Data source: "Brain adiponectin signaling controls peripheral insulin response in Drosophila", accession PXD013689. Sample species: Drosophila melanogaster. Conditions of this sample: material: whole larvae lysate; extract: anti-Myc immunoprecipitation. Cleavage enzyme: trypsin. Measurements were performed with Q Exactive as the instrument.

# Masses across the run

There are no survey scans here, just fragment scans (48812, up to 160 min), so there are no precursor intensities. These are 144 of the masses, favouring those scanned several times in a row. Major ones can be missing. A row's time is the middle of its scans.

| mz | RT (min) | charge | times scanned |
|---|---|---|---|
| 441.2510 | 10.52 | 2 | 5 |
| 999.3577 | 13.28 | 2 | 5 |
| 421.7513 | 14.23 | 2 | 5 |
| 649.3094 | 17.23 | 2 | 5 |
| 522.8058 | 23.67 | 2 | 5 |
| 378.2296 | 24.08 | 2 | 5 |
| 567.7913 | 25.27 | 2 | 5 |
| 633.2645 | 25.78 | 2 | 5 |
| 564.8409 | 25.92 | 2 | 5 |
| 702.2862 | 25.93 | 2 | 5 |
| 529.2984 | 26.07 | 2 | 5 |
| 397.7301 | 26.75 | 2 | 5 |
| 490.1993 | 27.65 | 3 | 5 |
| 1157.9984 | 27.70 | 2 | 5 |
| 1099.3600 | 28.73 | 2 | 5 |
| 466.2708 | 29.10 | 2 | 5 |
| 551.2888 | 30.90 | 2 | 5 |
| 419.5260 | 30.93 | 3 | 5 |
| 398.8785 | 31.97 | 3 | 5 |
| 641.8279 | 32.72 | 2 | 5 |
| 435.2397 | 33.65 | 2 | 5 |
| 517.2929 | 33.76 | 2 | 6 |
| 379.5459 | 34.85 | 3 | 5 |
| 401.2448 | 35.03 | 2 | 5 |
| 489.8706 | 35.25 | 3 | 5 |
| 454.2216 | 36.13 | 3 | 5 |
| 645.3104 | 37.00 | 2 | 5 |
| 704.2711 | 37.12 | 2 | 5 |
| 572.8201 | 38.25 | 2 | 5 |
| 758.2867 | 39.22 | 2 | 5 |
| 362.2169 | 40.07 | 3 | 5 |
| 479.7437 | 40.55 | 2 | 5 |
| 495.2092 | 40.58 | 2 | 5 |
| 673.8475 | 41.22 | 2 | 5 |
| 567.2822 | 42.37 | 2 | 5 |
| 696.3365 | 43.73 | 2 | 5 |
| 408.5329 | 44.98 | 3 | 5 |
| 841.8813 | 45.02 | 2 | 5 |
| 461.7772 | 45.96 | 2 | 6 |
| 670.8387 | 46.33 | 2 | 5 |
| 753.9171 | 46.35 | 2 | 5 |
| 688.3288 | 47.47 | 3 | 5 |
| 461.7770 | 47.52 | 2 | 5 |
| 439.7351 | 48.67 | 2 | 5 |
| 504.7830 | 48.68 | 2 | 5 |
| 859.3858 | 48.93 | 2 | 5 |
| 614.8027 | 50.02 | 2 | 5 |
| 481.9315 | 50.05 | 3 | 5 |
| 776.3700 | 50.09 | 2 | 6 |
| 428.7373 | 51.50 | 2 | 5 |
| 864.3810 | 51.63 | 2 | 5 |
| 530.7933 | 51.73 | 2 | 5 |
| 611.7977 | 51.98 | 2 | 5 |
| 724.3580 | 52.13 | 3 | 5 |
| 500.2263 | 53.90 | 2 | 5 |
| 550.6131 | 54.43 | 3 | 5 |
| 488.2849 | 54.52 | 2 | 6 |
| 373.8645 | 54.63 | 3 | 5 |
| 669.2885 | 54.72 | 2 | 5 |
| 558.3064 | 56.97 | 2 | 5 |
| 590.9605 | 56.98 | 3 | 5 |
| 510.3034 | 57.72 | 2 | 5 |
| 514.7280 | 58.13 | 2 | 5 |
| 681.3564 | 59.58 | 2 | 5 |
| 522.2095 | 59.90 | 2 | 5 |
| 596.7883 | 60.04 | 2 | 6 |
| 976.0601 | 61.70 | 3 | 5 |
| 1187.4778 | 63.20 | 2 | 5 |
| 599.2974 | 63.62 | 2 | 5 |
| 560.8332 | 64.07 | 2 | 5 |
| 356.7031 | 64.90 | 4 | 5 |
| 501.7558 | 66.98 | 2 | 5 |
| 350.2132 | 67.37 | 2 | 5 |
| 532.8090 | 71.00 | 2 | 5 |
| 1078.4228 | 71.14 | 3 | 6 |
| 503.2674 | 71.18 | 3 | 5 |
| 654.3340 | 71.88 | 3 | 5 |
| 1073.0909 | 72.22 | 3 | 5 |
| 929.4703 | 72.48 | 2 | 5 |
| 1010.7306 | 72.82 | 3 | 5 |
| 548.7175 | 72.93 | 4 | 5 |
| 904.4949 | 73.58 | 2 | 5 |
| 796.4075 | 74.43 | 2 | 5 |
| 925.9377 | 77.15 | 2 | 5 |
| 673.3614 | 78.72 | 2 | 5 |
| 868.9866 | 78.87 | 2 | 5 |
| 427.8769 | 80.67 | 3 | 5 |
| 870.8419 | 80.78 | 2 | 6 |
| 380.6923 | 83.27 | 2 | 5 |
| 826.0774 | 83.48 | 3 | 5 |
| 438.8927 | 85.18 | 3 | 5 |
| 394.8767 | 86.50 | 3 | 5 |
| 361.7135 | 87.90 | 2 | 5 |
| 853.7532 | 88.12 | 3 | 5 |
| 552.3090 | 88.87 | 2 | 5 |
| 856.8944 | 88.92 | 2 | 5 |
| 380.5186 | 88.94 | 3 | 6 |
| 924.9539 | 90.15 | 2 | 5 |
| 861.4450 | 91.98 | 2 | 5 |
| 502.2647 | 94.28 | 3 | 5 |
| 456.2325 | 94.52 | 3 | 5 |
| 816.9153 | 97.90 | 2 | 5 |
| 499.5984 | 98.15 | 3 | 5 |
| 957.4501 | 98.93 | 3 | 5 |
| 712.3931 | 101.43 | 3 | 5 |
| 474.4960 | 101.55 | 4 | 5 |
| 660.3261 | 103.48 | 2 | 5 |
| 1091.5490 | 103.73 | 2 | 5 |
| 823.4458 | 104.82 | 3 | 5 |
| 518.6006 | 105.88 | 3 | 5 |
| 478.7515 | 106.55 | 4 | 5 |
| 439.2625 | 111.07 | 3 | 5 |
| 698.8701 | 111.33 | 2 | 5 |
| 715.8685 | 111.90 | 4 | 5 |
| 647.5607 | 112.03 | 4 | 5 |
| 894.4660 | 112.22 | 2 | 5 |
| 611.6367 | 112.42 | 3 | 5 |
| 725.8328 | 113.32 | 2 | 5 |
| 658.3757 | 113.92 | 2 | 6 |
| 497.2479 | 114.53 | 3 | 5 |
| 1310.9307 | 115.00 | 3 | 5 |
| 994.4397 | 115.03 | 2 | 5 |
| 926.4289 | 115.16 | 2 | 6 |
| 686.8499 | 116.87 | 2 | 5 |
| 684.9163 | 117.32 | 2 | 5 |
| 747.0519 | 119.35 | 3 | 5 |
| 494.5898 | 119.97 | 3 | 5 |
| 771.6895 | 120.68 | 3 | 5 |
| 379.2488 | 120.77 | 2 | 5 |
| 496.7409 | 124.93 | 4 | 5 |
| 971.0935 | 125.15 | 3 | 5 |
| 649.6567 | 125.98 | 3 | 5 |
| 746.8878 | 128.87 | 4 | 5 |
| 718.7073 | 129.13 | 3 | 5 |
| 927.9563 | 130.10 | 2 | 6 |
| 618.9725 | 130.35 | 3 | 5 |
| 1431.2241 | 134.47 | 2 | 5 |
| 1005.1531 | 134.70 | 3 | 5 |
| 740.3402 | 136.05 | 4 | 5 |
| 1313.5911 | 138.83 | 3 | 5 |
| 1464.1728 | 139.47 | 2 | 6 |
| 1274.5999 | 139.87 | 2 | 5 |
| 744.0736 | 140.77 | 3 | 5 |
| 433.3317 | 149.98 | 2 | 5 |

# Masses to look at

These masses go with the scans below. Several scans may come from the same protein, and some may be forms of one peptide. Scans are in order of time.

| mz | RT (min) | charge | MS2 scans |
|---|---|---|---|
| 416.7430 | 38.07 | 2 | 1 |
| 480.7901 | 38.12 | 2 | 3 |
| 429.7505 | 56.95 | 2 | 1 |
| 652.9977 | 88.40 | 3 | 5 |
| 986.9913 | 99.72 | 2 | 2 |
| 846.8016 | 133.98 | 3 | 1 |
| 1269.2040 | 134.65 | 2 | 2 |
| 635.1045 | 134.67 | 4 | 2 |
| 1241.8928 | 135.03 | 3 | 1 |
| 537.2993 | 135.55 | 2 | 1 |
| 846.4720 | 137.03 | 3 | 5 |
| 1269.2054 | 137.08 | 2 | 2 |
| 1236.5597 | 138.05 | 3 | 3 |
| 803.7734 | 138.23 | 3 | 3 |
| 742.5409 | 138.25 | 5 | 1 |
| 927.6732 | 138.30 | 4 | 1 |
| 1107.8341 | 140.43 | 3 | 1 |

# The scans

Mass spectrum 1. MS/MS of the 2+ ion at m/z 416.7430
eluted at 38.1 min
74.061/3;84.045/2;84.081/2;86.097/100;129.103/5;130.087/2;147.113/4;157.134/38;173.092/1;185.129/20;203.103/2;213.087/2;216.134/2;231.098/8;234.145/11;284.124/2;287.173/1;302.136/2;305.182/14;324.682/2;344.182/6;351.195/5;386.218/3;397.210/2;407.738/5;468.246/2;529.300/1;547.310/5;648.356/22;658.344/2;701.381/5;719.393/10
Marked peaks: 147.113 y1 | 234.145 y2 | 305.182 y3 | 547.310 y5 | 648.356 y6 | 324.682 y6^2 | 719.393 y7 | 185.129 b2 | 129.103 y1-H2O | 130.087 y1-NH3 | 216.134 y2-H2O | 287.173 y3-H2O | 529.300 y5-H2O | 701.381 y7-H2O | 351.195 y7-H2O^2 | 397.210 b4-H2O | 157.134 a2 | 407.738 precursor-H2O^2 | 173.092 internal AT | 203.103 internal TE-CO | 213.087 internal TE-H2O | 231.098 internal TE | 284.124 internal ATE-H2O | 302.136 internal ATE | 344.182 internal TEI | 74.061 immonium T | 84.045 immonium E-H2O | 84.081 immonium K-NH3 | 86.097 immonium L/I
Candidate: LATEIASK 0.99
Protein: Transcription factor BTF3 (bic, Q7KM15)

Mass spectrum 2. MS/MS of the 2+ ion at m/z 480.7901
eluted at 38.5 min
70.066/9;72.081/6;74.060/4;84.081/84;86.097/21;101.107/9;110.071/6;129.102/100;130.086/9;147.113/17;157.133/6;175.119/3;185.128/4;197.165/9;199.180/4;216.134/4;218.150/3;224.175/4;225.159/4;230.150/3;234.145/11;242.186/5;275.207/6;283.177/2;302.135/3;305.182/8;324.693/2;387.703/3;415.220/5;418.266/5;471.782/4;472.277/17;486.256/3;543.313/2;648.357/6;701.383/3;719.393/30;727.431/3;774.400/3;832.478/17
Against scan 1, the neutral mass is about 128.09 Da heavier. The peaks in common include scan 1's y1, y2, y3, y6 and y7.
Marked peaks: 147.113 y1 | 234.145 y2 | 305.182 y3 | 418.266 y4 | 648.357 y6 | 719.393 y7 | 832.478 y8 | 242.186 b2 | 543.313 b5 | 727.431 b7 | 129.102 y1-H2O | 130.086 y1-NH3 | 216.134 y2-H2O | 701.383 y7-H2O | 224.175 b2-H2O | 225.159 b2-NH3 | 101.107 a1 | 471.782 precursor-H2O^2 | 472.277 precursor-NH3^2 | 157.133 internal LA-CO | 185.128 internal LA | 302.135 internal ATE | 415.220 internal LATE | 74.060 immonium T | 84.081 immonium K-NH3 | 86.097 immonium L/I
Candidate: KLATEIASK 0.99
Protein: Transcription factor BTF3 (bic, Q7KM15)

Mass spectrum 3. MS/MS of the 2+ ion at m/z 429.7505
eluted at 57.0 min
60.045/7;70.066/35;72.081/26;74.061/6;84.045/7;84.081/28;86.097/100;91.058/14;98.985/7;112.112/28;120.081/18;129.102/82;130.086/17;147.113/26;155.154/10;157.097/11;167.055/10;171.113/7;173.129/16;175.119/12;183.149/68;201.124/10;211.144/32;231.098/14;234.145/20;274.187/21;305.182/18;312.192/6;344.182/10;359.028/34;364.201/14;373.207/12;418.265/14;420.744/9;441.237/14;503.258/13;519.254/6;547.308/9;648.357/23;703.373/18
Relative to scan 1, this peptide measures about 26.01 Da heavier. Recurring here: scan 1's y1, y2, y3, y5 and y6. Moved by the same mass: scan 1's b2 to 211.144.
Marked peaks: 147.113 y1 | 234.145 y2 | 305.182 y3 | 418.265 y4 | 547.308 y5 | 648.357 y6 | 211.144 b2 | 312.192 b3 | 441.237 b4 | 129.102 y1-H2O | 130.086 y1-NH3 | 201.124 y4-NH3^2 | 112.112 a1 | 183.149 a2 | 420.744 precursor-H2O^2 | 231.098 internal TE | 344.182 internal TEI | 60.045 immonium S | 74.061 immonium T | 84.045 immonium E-H2O | 84.081 immonium K-NH3 | 86.097 immonium L/I
Candidate: [Delta:H(2)C(2)]-LATEIASK 0.90
Protein: Transcription factor BTF3 (bic, Q7KM15)

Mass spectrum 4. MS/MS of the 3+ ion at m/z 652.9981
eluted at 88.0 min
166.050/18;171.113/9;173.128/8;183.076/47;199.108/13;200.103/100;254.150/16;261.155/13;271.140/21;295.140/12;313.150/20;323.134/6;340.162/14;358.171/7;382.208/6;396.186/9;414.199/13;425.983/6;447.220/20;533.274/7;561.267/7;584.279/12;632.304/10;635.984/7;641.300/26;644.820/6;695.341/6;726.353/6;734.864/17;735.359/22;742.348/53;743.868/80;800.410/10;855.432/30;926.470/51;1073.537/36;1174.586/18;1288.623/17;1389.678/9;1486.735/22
Marked peaks: 261.155 y2 | 447.220 y4 | 584.279 y5 | 641.300 y6 | 742.348 y7 | 855.432 y8 | 926.470 y9 | 1073.537 y10 | 1174.586 y11 | 1288.623 y12 | 644.820 y12^2 | 1389.678 y13 | 695.341 y13^2 | 1486.735 y14 | 743.868 y14^2 | 800.410 y15^2 | 200.103 b2 | 271.140 b3 | 358.171 b4 | 734.864 y14-H2O^2 | 735.359 y14-NH3^2 | 183.076 b2-NH3 | 340.162 b4-H2O | 171.113 internal PT-CO | 199.108 internal PT | 295.140 internal PTN-H2O | 313.150 internal PTN | 414.199 internal PTNT | 561.267 internal PTNTF | 632.304 internal PTNTFA
Candidate: AQASLPTNTFAITGHGENK 0.99
Protein: Transcription factor BTF3 (bic, Q7KM15)

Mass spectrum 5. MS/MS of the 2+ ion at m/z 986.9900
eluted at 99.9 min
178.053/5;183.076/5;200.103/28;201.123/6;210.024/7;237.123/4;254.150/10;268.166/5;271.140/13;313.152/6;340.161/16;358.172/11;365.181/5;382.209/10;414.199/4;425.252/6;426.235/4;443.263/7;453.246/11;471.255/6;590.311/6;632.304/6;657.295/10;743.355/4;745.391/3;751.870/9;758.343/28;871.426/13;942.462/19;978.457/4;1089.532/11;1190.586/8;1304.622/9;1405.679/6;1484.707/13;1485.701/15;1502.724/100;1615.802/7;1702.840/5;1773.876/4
Compared with scan 4, the neutral mass is about 15.99 Da heavier. Shared peaks include scan 4's b2, b3 and b4. Moved by the same mass: scan 4's y6 to 657.295, y7 to 758.343, y8 to 871.426, y9 to 942.462, y10 to 1089.532.
Marked peaks: 657.295 y6 | 758.343 y7 | 871.426 y8 | 942.462 y9 | 1089.532 y10 | 1190.586 y11 | 1304.622 y12 | 1405.679 y13 | 1502.724 y14 | 751.870 y14^2 | 1615.802 y15 | 1702.840 y16 | 1773.876 y17 | 200.103 b2 | 271.140 b3 | 358.172 b4 | 471.255 b5 | 1484.707 y14-H2O | 1485.701 y14-NH3 | 743.355 y14-NH3^2 | 183.076 b2-NH3 | 340.161 b4-H2O | 453.246 b5-H2O | 443.263 a5 | 201.123 internal SL | 313.152 internal PTN | 414.199 internal PTNT | 426.235 internal LPTN | 632.304 internal PTNTFA
Candidate: AQASLPTNTFAITGH[Oxidation]GENK 0.65 / other 0.35
Protein: Transcription factor BTF3 (bic, Q7KM15), if the peptide is right

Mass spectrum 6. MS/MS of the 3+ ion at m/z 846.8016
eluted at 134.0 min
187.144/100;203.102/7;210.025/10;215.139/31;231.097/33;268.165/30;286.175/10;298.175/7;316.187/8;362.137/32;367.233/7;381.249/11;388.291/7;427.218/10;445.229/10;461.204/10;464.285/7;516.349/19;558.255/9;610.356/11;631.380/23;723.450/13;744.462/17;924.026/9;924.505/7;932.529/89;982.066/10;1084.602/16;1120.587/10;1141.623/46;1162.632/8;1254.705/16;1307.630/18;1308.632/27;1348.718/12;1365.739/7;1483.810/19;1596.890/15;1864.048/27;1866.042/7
Marked peaks: 388.291 y3 | 516.349 y4 | 631.380 y5 | 744.462 y6 | 1084.602 y9 | 1141.623 y10 | 1254.705 y11 | 1483.810 y13 | 1596.890 y14 | 1864.048 y17 | 932.529 y17^2 | 982.066 y18^2 | 1162.632 y21^2 | 215.139 b2 | 316.187 b3 | 445.229 b4 | 1365.739 y12-NH3 | 924.026 y17-NH3^2 | 298.175 b3-H2O | 427.218 b4-H2O | 558.255 b5-H2O | 187.144 a2 | 203.102 internal TE-CO | 231.097 internal TE | 268.165 internal PGI | 362.137 internal TEM | 367.233 internal VPGI | 381.249 internal PGIL | 461.204 internal TEMV | 610.356 internal PGILTQ
Candidate: TITEMVPGILTQLGPQDIN[Deamidated]QLKK 0.98
Protein: Transcription factor BTF3 (bic, Q7KM15)

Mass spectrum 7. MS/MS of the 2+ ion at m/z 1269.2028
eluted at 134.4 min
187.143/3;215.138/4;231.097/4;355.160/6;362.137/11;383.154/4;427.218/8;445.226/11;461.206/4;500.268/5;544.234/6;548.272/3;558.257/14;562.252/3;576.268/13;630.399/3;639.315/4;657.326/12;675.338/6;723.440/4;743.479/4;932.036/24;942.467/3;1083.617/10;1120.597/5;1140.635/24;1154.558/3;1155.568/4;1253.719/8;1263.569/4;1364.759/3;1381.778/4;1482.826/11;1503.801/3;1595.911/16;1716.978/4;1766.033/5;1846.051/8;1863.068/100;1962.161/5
Compared with scan 6, the neutral mass is about 0.99 Da lighter. Shared peaks include scan 6's b2 and b4. Shifted by that mass: scan 6's y5 to 630.399, y6 to 743.479, y9 to 1083.617, y10 to 1140.635, y11 to 1253.719.
Marked peaks: 630.399 y5 | 743.479 y6 | 1083.617 y9 | 1140.635 y10 | 1253.719 y11 | 1381.778 y12 | 1482.826 y13 | 1595.911 y14 | 1766.033 y16 | 1863.068 y17 | 932.036 y17^2 | 215.138 b2 | 445.226 b4 | 576.268 b5 | 675.338 b6 | 1364.759 y12-NH3 | 1846.051 y17-NH3 | 427.218 b4-H2O | 558.257 b5-H2O | 657.326 b6-H2O | 187.143 a2 | 548.272 a5 | 231.097 internal TE | 362.137 internal TEM | 461.206 internal TEMV
Candidate: TITEMVPGILTQLGPQDINQLKK 0.99
Protein: Transcription factor BTF3 (bic, Q7KM15)

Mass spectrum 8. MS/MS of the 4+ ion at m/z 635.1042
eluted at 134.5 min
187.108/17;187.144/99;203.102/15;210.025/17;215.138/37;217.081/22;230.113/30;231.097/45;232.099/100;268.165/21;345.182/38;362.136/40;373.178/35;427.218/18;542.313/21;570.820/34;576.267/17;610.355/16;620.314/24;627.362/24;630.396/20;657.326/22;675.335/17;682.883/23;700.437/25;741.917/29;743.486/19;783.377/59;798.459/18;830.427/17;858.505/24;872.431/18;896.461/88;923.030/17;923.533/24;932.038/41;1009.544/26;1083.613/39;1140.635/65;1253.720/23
Same neutral mass as scan 7, at another charge and at about the same time. The peaks in common include scan 7's b5, b6, y5, y6, y9, y10, y11 and y17^2.
Marked peaks: 630.396 y5 | 743.486 y6 | 858.505 y7 | 1083.613 y9 | 542.313 y9^2 | 1140.635 y10 | 570.820 y10^2 | 1253.720 y11 | 627.362 y11^2 | 741.917 y13^2 | 798.459 y14^2 | 932.038 y17^2 | 215.138 b2 | 576.267 b5 | 675.335 b6 | 682.883 y12-NH3^2 | 923.030 y17-H2O^2 | 923.533 y17-NH3^2 | 427.218 b4-H2O | 657.326 b6-H2O | 187.144 a2 | 203.102 internal TE-CO | 230.113 internal TQ | 231.097 internal TE | 268.165 internal PGI | 362.136 internal TEM | 610.355 internal PGILTQ
Candidate: TITEMVPGILTQLGPQDINQLKK 0.99
Protein: Transcription factor BTF3 (bic, Q7KM15)

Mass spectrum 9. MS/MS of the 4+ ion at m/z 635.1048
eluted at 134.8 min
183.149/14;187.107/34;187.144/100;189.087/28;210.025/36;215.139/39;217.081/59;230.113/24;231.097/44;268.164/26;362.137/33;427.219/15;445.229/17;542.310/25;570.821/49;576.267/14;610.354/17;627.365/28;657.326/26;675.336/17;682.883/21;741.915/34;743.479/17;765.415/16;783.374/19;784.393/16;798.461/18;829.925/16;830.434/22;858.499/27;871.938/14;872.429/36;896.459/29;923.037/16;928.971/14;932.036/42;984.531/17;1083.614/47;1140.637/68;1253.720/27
Same neutral mass as scan 7, in a different charge state and at about the same time. Shared peaks include that scan's b4, b5, b6, y6, y9, y10, y11 and y17^2.
Marked peaks: 743.479 y6 | 858.499 y7 | 1083.614 y9 | 542.310 y9^2 | 1140.637 y10 | 570.821 y10^2 | 1253.720 y11 | 627.365 y11^2 | 741.915 y13^2 | 798.461 y14^2 | 932.036 y17^2 | 215.139 b2 | 445.229 b4 | 576.267 b5 | 675.336 b6 | 682.883 y12-NH3^2 | 923.037 y17-H2O^2 | 427.219 b4-H2O | 657.326 b6-H2O | 187.144 a2 | 230.113 internal TQ | 231.097 internal TE | 268.164 internal PGI | 362.137 internal TEM | 610.354 internal PGILTQ
Candidate: TITEMVPGILTQLGPQDINQLKK 0.99
Protein: Transcription factor BTF3 (bic, Q7KM15)

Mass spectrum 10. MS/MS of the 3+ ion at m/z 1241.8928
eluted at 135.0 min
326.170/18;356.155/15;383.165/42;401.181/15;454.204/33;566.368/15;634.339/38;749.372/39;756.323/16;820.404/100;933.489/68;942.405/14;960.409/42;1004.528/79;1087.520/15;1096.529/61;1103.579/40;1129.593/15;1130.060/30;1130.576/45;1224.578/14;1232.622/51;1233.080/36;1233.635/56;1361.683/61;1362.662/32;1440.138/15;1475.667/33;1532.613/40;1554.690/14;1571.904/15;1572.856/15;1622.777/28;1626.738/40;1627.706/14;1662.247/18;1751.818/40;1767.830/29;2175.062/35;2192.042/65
Marked peaks: 634.339 y5 | 749.372 y6 | 820.404 y7 | 933.489 y8 | 1004.528 y9 | 1103.579 y10 | 1232.622 y11 | 1361.683 y12 | 1622.777 y14 | 1751.818 y15 | 2192.042 y19 | 1096.529 y19^2 | 1440.138 y26^2 | 1475.667 y27^2 | 1554.690 y29^2 | 1626.738 y31^2 | 1662.247 y32^2 | 401.181 b6 | 960.409 b13 | 1532.613 b19 | 2175.062 y19-NH3 | 1087.520 y19-H2O^2 | 383.165 b6-H2O | 454.204 b7-H2O | 756.323 b11-H2O | 942.405 b13-H2O | 1233.635 y11 iso1
Candidate: SGAGGAAGSSAADAGDDDVP[Oxidation]DLVENFEEVAIADTKEEK 0.35 / other 0.65
Protein: Transcription factor BTF3 (bic, Q7KM15), if the peptide is right

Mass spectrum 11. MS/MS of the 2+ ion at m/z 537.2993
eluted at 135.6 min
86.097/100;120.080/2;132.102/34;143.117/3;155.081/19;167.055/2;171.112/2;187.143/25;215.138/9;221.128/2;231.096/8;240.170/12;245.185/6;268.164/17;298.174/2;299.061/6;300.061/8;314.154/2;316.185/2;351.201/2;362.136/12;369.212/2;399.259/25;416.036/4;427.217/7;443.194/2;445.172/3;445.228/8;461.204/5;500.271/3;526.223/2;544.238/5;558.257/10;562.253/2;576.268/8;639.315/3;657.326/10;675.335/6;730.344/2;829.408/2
Against scan 8, the neutral mass is about 1463.80 Da lighter. Shared peaks include that scan's b2, b5 and b6.
Marked peaks: 132.102 y1 | 245.185 y2 | 399.259 y4 | 215.138 b2 | 316.185 b3 | 445.228 b4 | 576.268 b5 | 675.335 b6 | 829.408 b8 | 298.174 b3-H2O | 427.217 b4-H2O | 558.257 b5-H2O | 657.326 b6-H2O | 187.143 a2 | 143.117 internal GI-CO | 155.081 internal PG | 171.112 internal GI | 231.096 internal TE | 268.164 internal PGI | 362.136 internal TEM | 461.204 internal TEMV | 86.097 immonium L/I
Candidate: TITEMVPGIL 0.99
Protein: Transcription factor BTF3 (bic, Q7KM15)

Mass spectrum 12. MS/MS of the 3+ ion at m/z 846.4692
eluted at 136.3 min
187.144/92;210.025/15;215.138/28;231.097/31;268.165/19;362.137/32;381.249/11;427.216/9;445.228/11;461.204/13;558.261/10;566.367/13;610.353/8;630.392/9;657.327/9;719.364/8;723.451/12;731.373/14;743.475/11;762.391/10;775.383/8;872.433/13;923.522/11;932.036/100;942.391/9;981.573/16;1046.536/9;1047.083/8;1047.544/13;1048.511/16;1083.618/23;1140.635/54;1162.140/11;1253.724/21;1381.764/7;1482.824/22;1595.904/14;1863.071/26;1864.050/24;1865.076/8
The same neutral mass as scan 8, at another charge, but 2 min later. Recurring here: scan 8's b2, y5, y6, y9, y10, y11 and y17^2.
Marked peaks: 630.392 y5 | 743.475 y6 | 1083.618 y9 | 1140.635 y10 | 1253.724 y11 | 1381.764 y12 | 1482.824 y13 | 1595.904 y14 | 1863.071 y17 | 932.036 y17^2 | 981.573 y18^2 | 1047.083 y19^2 | 1162.140 y21^2 | 215.138 b2 | 445.228 b4 | 923.522 y17-NH3^2 | 427.216 b4-H2O | 558.261 b5-H2O | 657.327 b6-H2O | 187.144 a2 | 231.097 internal TE | 268.165 internal PGI | 362.137 internal TEM | 381.249 internal PGIL | 461.204 internal TEMV | 610.353 internal PGILTQ
Candidate: TITEMVPGILTQLGPQDINQLKK 0.99
Protein: Transcription factor BTF3 (bic, Q7KM15)

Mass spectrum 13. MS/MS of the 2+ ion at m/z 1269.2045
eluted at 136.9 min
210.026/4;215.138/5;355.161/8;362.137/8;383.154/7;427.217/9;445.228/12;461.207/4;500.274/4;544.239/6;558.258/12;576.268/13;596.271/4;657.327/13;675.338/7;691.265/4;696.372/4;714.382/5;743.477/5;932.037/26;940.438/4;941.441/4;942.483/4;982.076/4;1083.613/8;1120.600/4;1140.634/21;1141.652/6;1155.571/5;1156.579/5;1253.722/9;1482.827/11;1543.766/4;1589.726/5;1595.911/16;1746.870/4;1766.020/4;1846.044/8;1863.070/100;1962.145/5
The same precursor as scan 7, but 2 min later. Recurring here: that scan's y9, y10, y11, y13, y14, y16, y17 and y17^2.
Marked peaks: 743.477 y6 | 1083.613 y9 | 1140.634 y10 | 1253.722 y11 | 1482.827 y13 | 1595.911 y14 | 1766.020 y16 | 1863.070 y17 | 932.037 y17^2 | 1962.145 y18 | 215.138 b2 | 445.228 b4 | 576.268 b5 | 675.338 b6 | 1846.044 y17-NH3 | 427.217 b4-H2O | 558.258 b5-H2O | 657.327 b6-H2O | 362.137 internal TEM | 461.207 internal TEMV
Candidate: TITEMVPGILTQLGPQDINQLKK 0.99
Protein: Transcription factor BTF3 (bic, Q7KM15)

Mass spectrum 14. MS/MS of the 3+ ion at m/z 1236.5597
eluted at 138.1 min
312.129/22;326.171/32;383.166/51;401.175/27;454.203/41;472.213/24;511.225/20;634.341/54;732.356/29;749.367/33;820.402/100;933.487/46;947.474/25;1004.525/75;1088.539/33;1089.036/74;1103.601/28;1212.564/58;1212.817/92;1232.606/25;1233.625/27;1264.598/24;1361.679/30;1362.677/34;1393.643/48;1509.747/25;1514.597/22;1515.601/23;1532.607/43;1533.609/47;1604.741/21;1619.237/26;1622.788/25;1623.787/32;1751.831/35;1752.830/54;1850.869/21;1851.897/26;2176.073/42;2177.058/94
Marked peaks: 634.341 y5 | 749.367 y6 | 820.402 y7 | 933.487 y8 | 1004.525 y9 | 1103.601 y10 | 1361.679 y12 | 1622.788 y14 | 1751.831 y15 | 2176.073 y19 | 1088.539 y19^2 | 401.175 b6 | 472.213 b7 | 1532.607 b19 | 312.129 b5-H2O | 383.166 b6-H2O | 454.203 b7-H2O | 511.225 b8-H2O | 1514.597 b19-H2O | 326.171 internal PDL | 1089.036 y19^2 iso1 | 1362.677 y12 iso1 | 1515.601 b19-H2O iso1 | 1533.609 b19 iso1 | 1623.787 y14 iso1 | 1752.830 y15 iso1 | 2177.058 y19 iso1
Candidate: SGAGGAAGSSAADAGDDDVPDLVENFEEVAIADTKEEK 0.90
Protein: Transcription factor BTF3 (bic, Q7KM15)

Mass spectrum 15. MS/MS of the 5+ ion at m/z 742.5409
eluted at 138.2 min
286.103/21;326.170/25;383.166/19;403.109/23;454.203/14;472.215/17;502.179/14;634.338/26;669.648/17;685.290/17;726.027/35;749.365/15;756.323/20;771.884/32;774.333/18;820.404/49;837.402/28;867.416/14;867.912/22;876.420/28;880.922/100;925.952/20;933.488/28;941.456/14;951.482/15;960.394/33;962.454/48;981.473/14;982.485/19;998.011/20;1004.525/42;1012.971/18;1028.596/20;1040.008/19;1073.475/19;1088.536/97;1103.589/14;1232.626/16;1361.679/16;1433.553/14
Marked peaks: 634.338 y5 | 749.365 y6 | 820.404 y7 | 933.488 y8 | 1004.525 y9 | 1103.589 y10 | 1232.626 y11 | 1361.679 y12 | 876.420 y15^2 | 925.952 y16^2 | 982.485 y17^2 | 1040.008 y18^2 | 1088.536 y19^2 | 726.027 y19^3 | 472.215 b7 | 774.333 b11 | 960.394 b13 | 1433.553 b18 | 867.416 y15-H2O^2 | 867.912 y15-NH3^2 | 383.166 b6-H2O | 454.203 b7-H2O | 685.290 b10-H2O | 756.323 b11-H2O | 326.170 internal PDL | 403.109 internal GDDD
Candidate: SGAGGAAGSSAADAGDDDVPDLVENFEEVAIADTKEEK isolated at M+1 0.90
Protein: Transcription factor BTF3 (bic, Q7KM15)

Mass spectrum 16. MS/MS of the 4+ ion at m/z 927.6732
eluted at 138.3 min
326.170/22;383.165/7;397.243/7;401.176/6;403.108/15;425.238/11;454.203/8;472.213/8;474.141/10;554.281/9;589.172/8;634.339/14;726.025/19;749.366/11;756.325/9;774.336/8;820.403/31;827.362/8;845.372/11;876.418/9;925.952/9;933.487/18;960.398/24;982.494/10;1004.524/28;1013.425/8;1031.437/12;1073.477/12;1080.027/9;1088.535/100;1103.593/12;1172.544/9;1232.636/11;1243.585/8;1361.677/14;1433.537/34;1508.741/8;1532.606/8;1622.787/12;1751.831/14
Same neutral mass as scan 14, in a different charge state and at about the same time. Recurring here: that scan's y7, y8, y9, y10, y12, y14, y15 and y19^2.
Marked peaks: 634.339 y5 | 749.366 y6 | 820.403 y7 | 933.487 y8 | 1004.524 y9 | 1103.593 y10 | 1232.636 y11 | 1361.677 y12 | 1508.741 y13 | 1622.787 y14 | 1751.831 y15 | 876.418 y15^2 | 925.952 y16^2 | 982.494 y17^2 | 1088.535 y19^2 | 726.025 y19^3 | 401.176 b6 | 472.213 b7 | 774.336 b11 | 845.372 b12 | 960.398 b13 | 1031.437 b14 | 1433.537 b18 | 1532.606 b19 | 1080.027 y19-NH3^2 | 383.165 b6-H2O | 454.203 b7-H2O | 756.325 b11-H2O | 827.362 b12-H2O | 1013.425 b14-H2O | 326.170 internal PDL | 403.108 internal GDDD | 425.238 internal VPDL | 554.281 internal PDLVE
Candidate: SGAGGAAGSSAADAGDDDVPDLVENFEEVAIADTKEEK 0.99
Protein: Transcription factor BTF3 (bic, Q7KM15)

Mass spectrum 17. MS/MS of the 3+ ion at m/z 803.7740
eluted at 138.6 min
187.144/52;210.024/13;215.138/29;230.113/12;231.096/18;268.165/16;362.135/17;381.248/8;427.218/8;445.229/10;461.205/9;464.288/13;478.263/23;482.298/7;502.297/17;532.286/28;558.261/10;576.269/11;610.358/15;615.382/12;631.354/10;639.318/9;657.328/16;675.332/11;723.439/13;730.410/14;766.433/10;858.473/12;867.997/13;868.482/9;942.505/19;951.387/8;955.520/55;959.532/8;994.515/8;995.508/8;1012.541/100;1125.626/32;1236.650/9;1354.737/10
Against scan 12, the neutral mass is about 128.09 Da lighter. The peaks in common include scan 12's b2 and b4. Moved by the same mass: scan 12's y5 to 502.297 (y4 here), y6 to 615.382 (y5 here), y9 to 955.520 (y8 here), y10 to 1012.541 (y9 here), y11 to 1125.626 (y10 here).
Marked peaks: 502.297 y4 | 615.382 y5 | 730.410 y6 | 858.473 y7 | 955.520 y8 | 478.263 y8^2 | 1012.541 y9 | 1125.626 y10 | 1354.737 y12 | 867.997 y16^2 | 215.138 b2 | 445.229 b4 | 576.269 b5 | 675.332 b6 | 995.508 y9-NH3 | 1236.650 y11-NH3 | 427.218 b4-H2O | 558.261 b5-H2O | 657.328 b6-H2O | 187.144 a2 | 230.113 internal TQ | 231.096 internal TE | 268.165 internal PGI | 362.135 internal TEM | 381.248 internal PGIL | 461.205 internal TEMV | 482.298 internal PGILT | 610.358 internal PGILTQ
Candidate: TITEMVPGILTQLGPQDINQLK 0.99
Protein: Transcription factor BTF3 (bic, Q7KM15)

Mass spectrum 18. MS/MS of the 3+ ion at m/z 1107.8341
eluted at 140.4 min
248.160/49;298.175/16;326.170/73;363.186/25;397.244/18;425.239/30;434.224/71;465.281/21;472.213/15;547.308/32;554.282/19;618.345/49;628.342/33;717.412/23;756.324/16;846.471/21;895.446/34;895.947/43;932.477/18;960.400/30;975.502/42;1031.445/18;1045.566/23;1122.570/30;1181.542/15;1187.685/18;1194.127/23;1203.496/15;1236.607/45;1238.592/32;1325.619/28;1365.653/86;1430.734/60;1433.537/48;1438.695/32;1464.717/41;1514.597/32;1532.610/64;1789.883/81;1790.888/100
Against scan 14, this peptide measures about 386.18 Da lighter. The peaks in common include scan 14's b7 and b19. Moved by the same mass: scan 14's y5 to 248.160 (y2 here), y6 to 363.186 (y3 here), y7 to 434.224 (y4 here), y8 to 547.308 (y5 here), y9 to 618.345 (y6 here).
Marked peaks: 248.160 y2 | 363.186 y3 | 434.224 y4 | 547.308 y5 | 618.345 y6 | 717.412 y7 | 975.502 y9 | 1122.570 y10 | 1236.607 y11 | 1365.653 y12 | 1464.717 y13 | 1789.883 y16 | 895.446 y16^2 | 1181.542 y22^2 | 472.213 b7 | 960.400 b13 | 1031.445 b14 | 1203.496 b16 | 1433.537 b18 | 1532.610 b19 | 756.324 b11-H2O | 1514.597 b19-H2O | 326.170 internal PDL | 425.239 internal VPDL | 554.282 internal PDLVE | 895.947 y16^2 iso1 | 1790.888 y16 iso1
Candidate: SGAGGAAGSSAADAGDDDVPDLVENFEEVAIADTK 0.99
Protein: Transcription factor BTF3 (bic, Q7KM15)

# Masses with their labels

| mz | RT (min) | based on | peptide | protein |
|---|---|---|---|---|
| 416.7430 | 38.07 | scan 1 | LATEIASK | bic |
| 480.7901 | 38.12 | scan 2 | KLATEIASK | bic |
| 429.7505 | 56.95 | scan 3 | [Delta:H(2)C(2)]-LATEIASK | bic |
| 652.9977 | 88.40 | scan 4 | AQASLPTNTFAITGHGENK | bic |
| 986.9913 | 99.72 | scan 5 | AQASLPTNTFAITGH[Oxidation]GENK (uncertain) | bic, if the peptide is right |
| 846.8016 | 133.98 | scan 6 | TITEMVPGILTQLGPQDIN[Deamidated]QLKK | bic |
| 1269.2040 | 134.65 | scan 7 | TITEMVPGILTQLGPQDINQLKK | bic |
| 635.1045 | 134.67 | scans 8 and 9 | TITEMVPGILTQLGPQDINQLKK | bic |
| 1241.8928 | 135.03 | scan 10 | SGAGGAAGSSAADAGDDDVP[Oxidation]DLVENFEEVAIADTKEEK (only a guess) | bic, if the peptide is right |
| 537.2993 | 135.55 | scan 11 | TITEMVPGIL | bic |
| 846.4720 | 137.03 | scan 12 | TITEMVPGILTQLGPQDINQLKK | bic |
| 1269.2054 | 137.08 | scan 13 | TITEMVPGILTQLGPQDINQLKK | bic |
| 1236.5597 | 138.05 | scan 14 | SGAGGAAGSSAADAGDDDVPDLVENFEEVAIADTKEEK | bic |
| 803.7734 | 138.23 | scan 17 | TITEMVPGILTQLGPQDINQLK | bic |
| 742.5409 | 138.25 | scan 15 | SGAGGAAGSSAADAGDDDVPDLVENFEEVAIADTKEEK isolated at M+1 | bic |
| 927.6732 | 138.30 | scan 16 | SGAGGAAGSSAADAGDDDVPDLVENFEEVAIADTKEEK | bic |
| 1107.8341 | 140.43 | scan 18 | SGAGGAAGSSAADAGDDDVPDLVENFEEVAIADTK | bic |

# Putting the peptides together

- Scans 1, 2, 3, 4, 6, 7, 8, 9, 11, 12, 13, 14, 15, 16, 17 and 18: 8 peptides of Transcription factor BTF3 (bic, Q7KM15). These scans cover residues 74-161 of its 169 residues. Scans 5 and 10 may belong here too.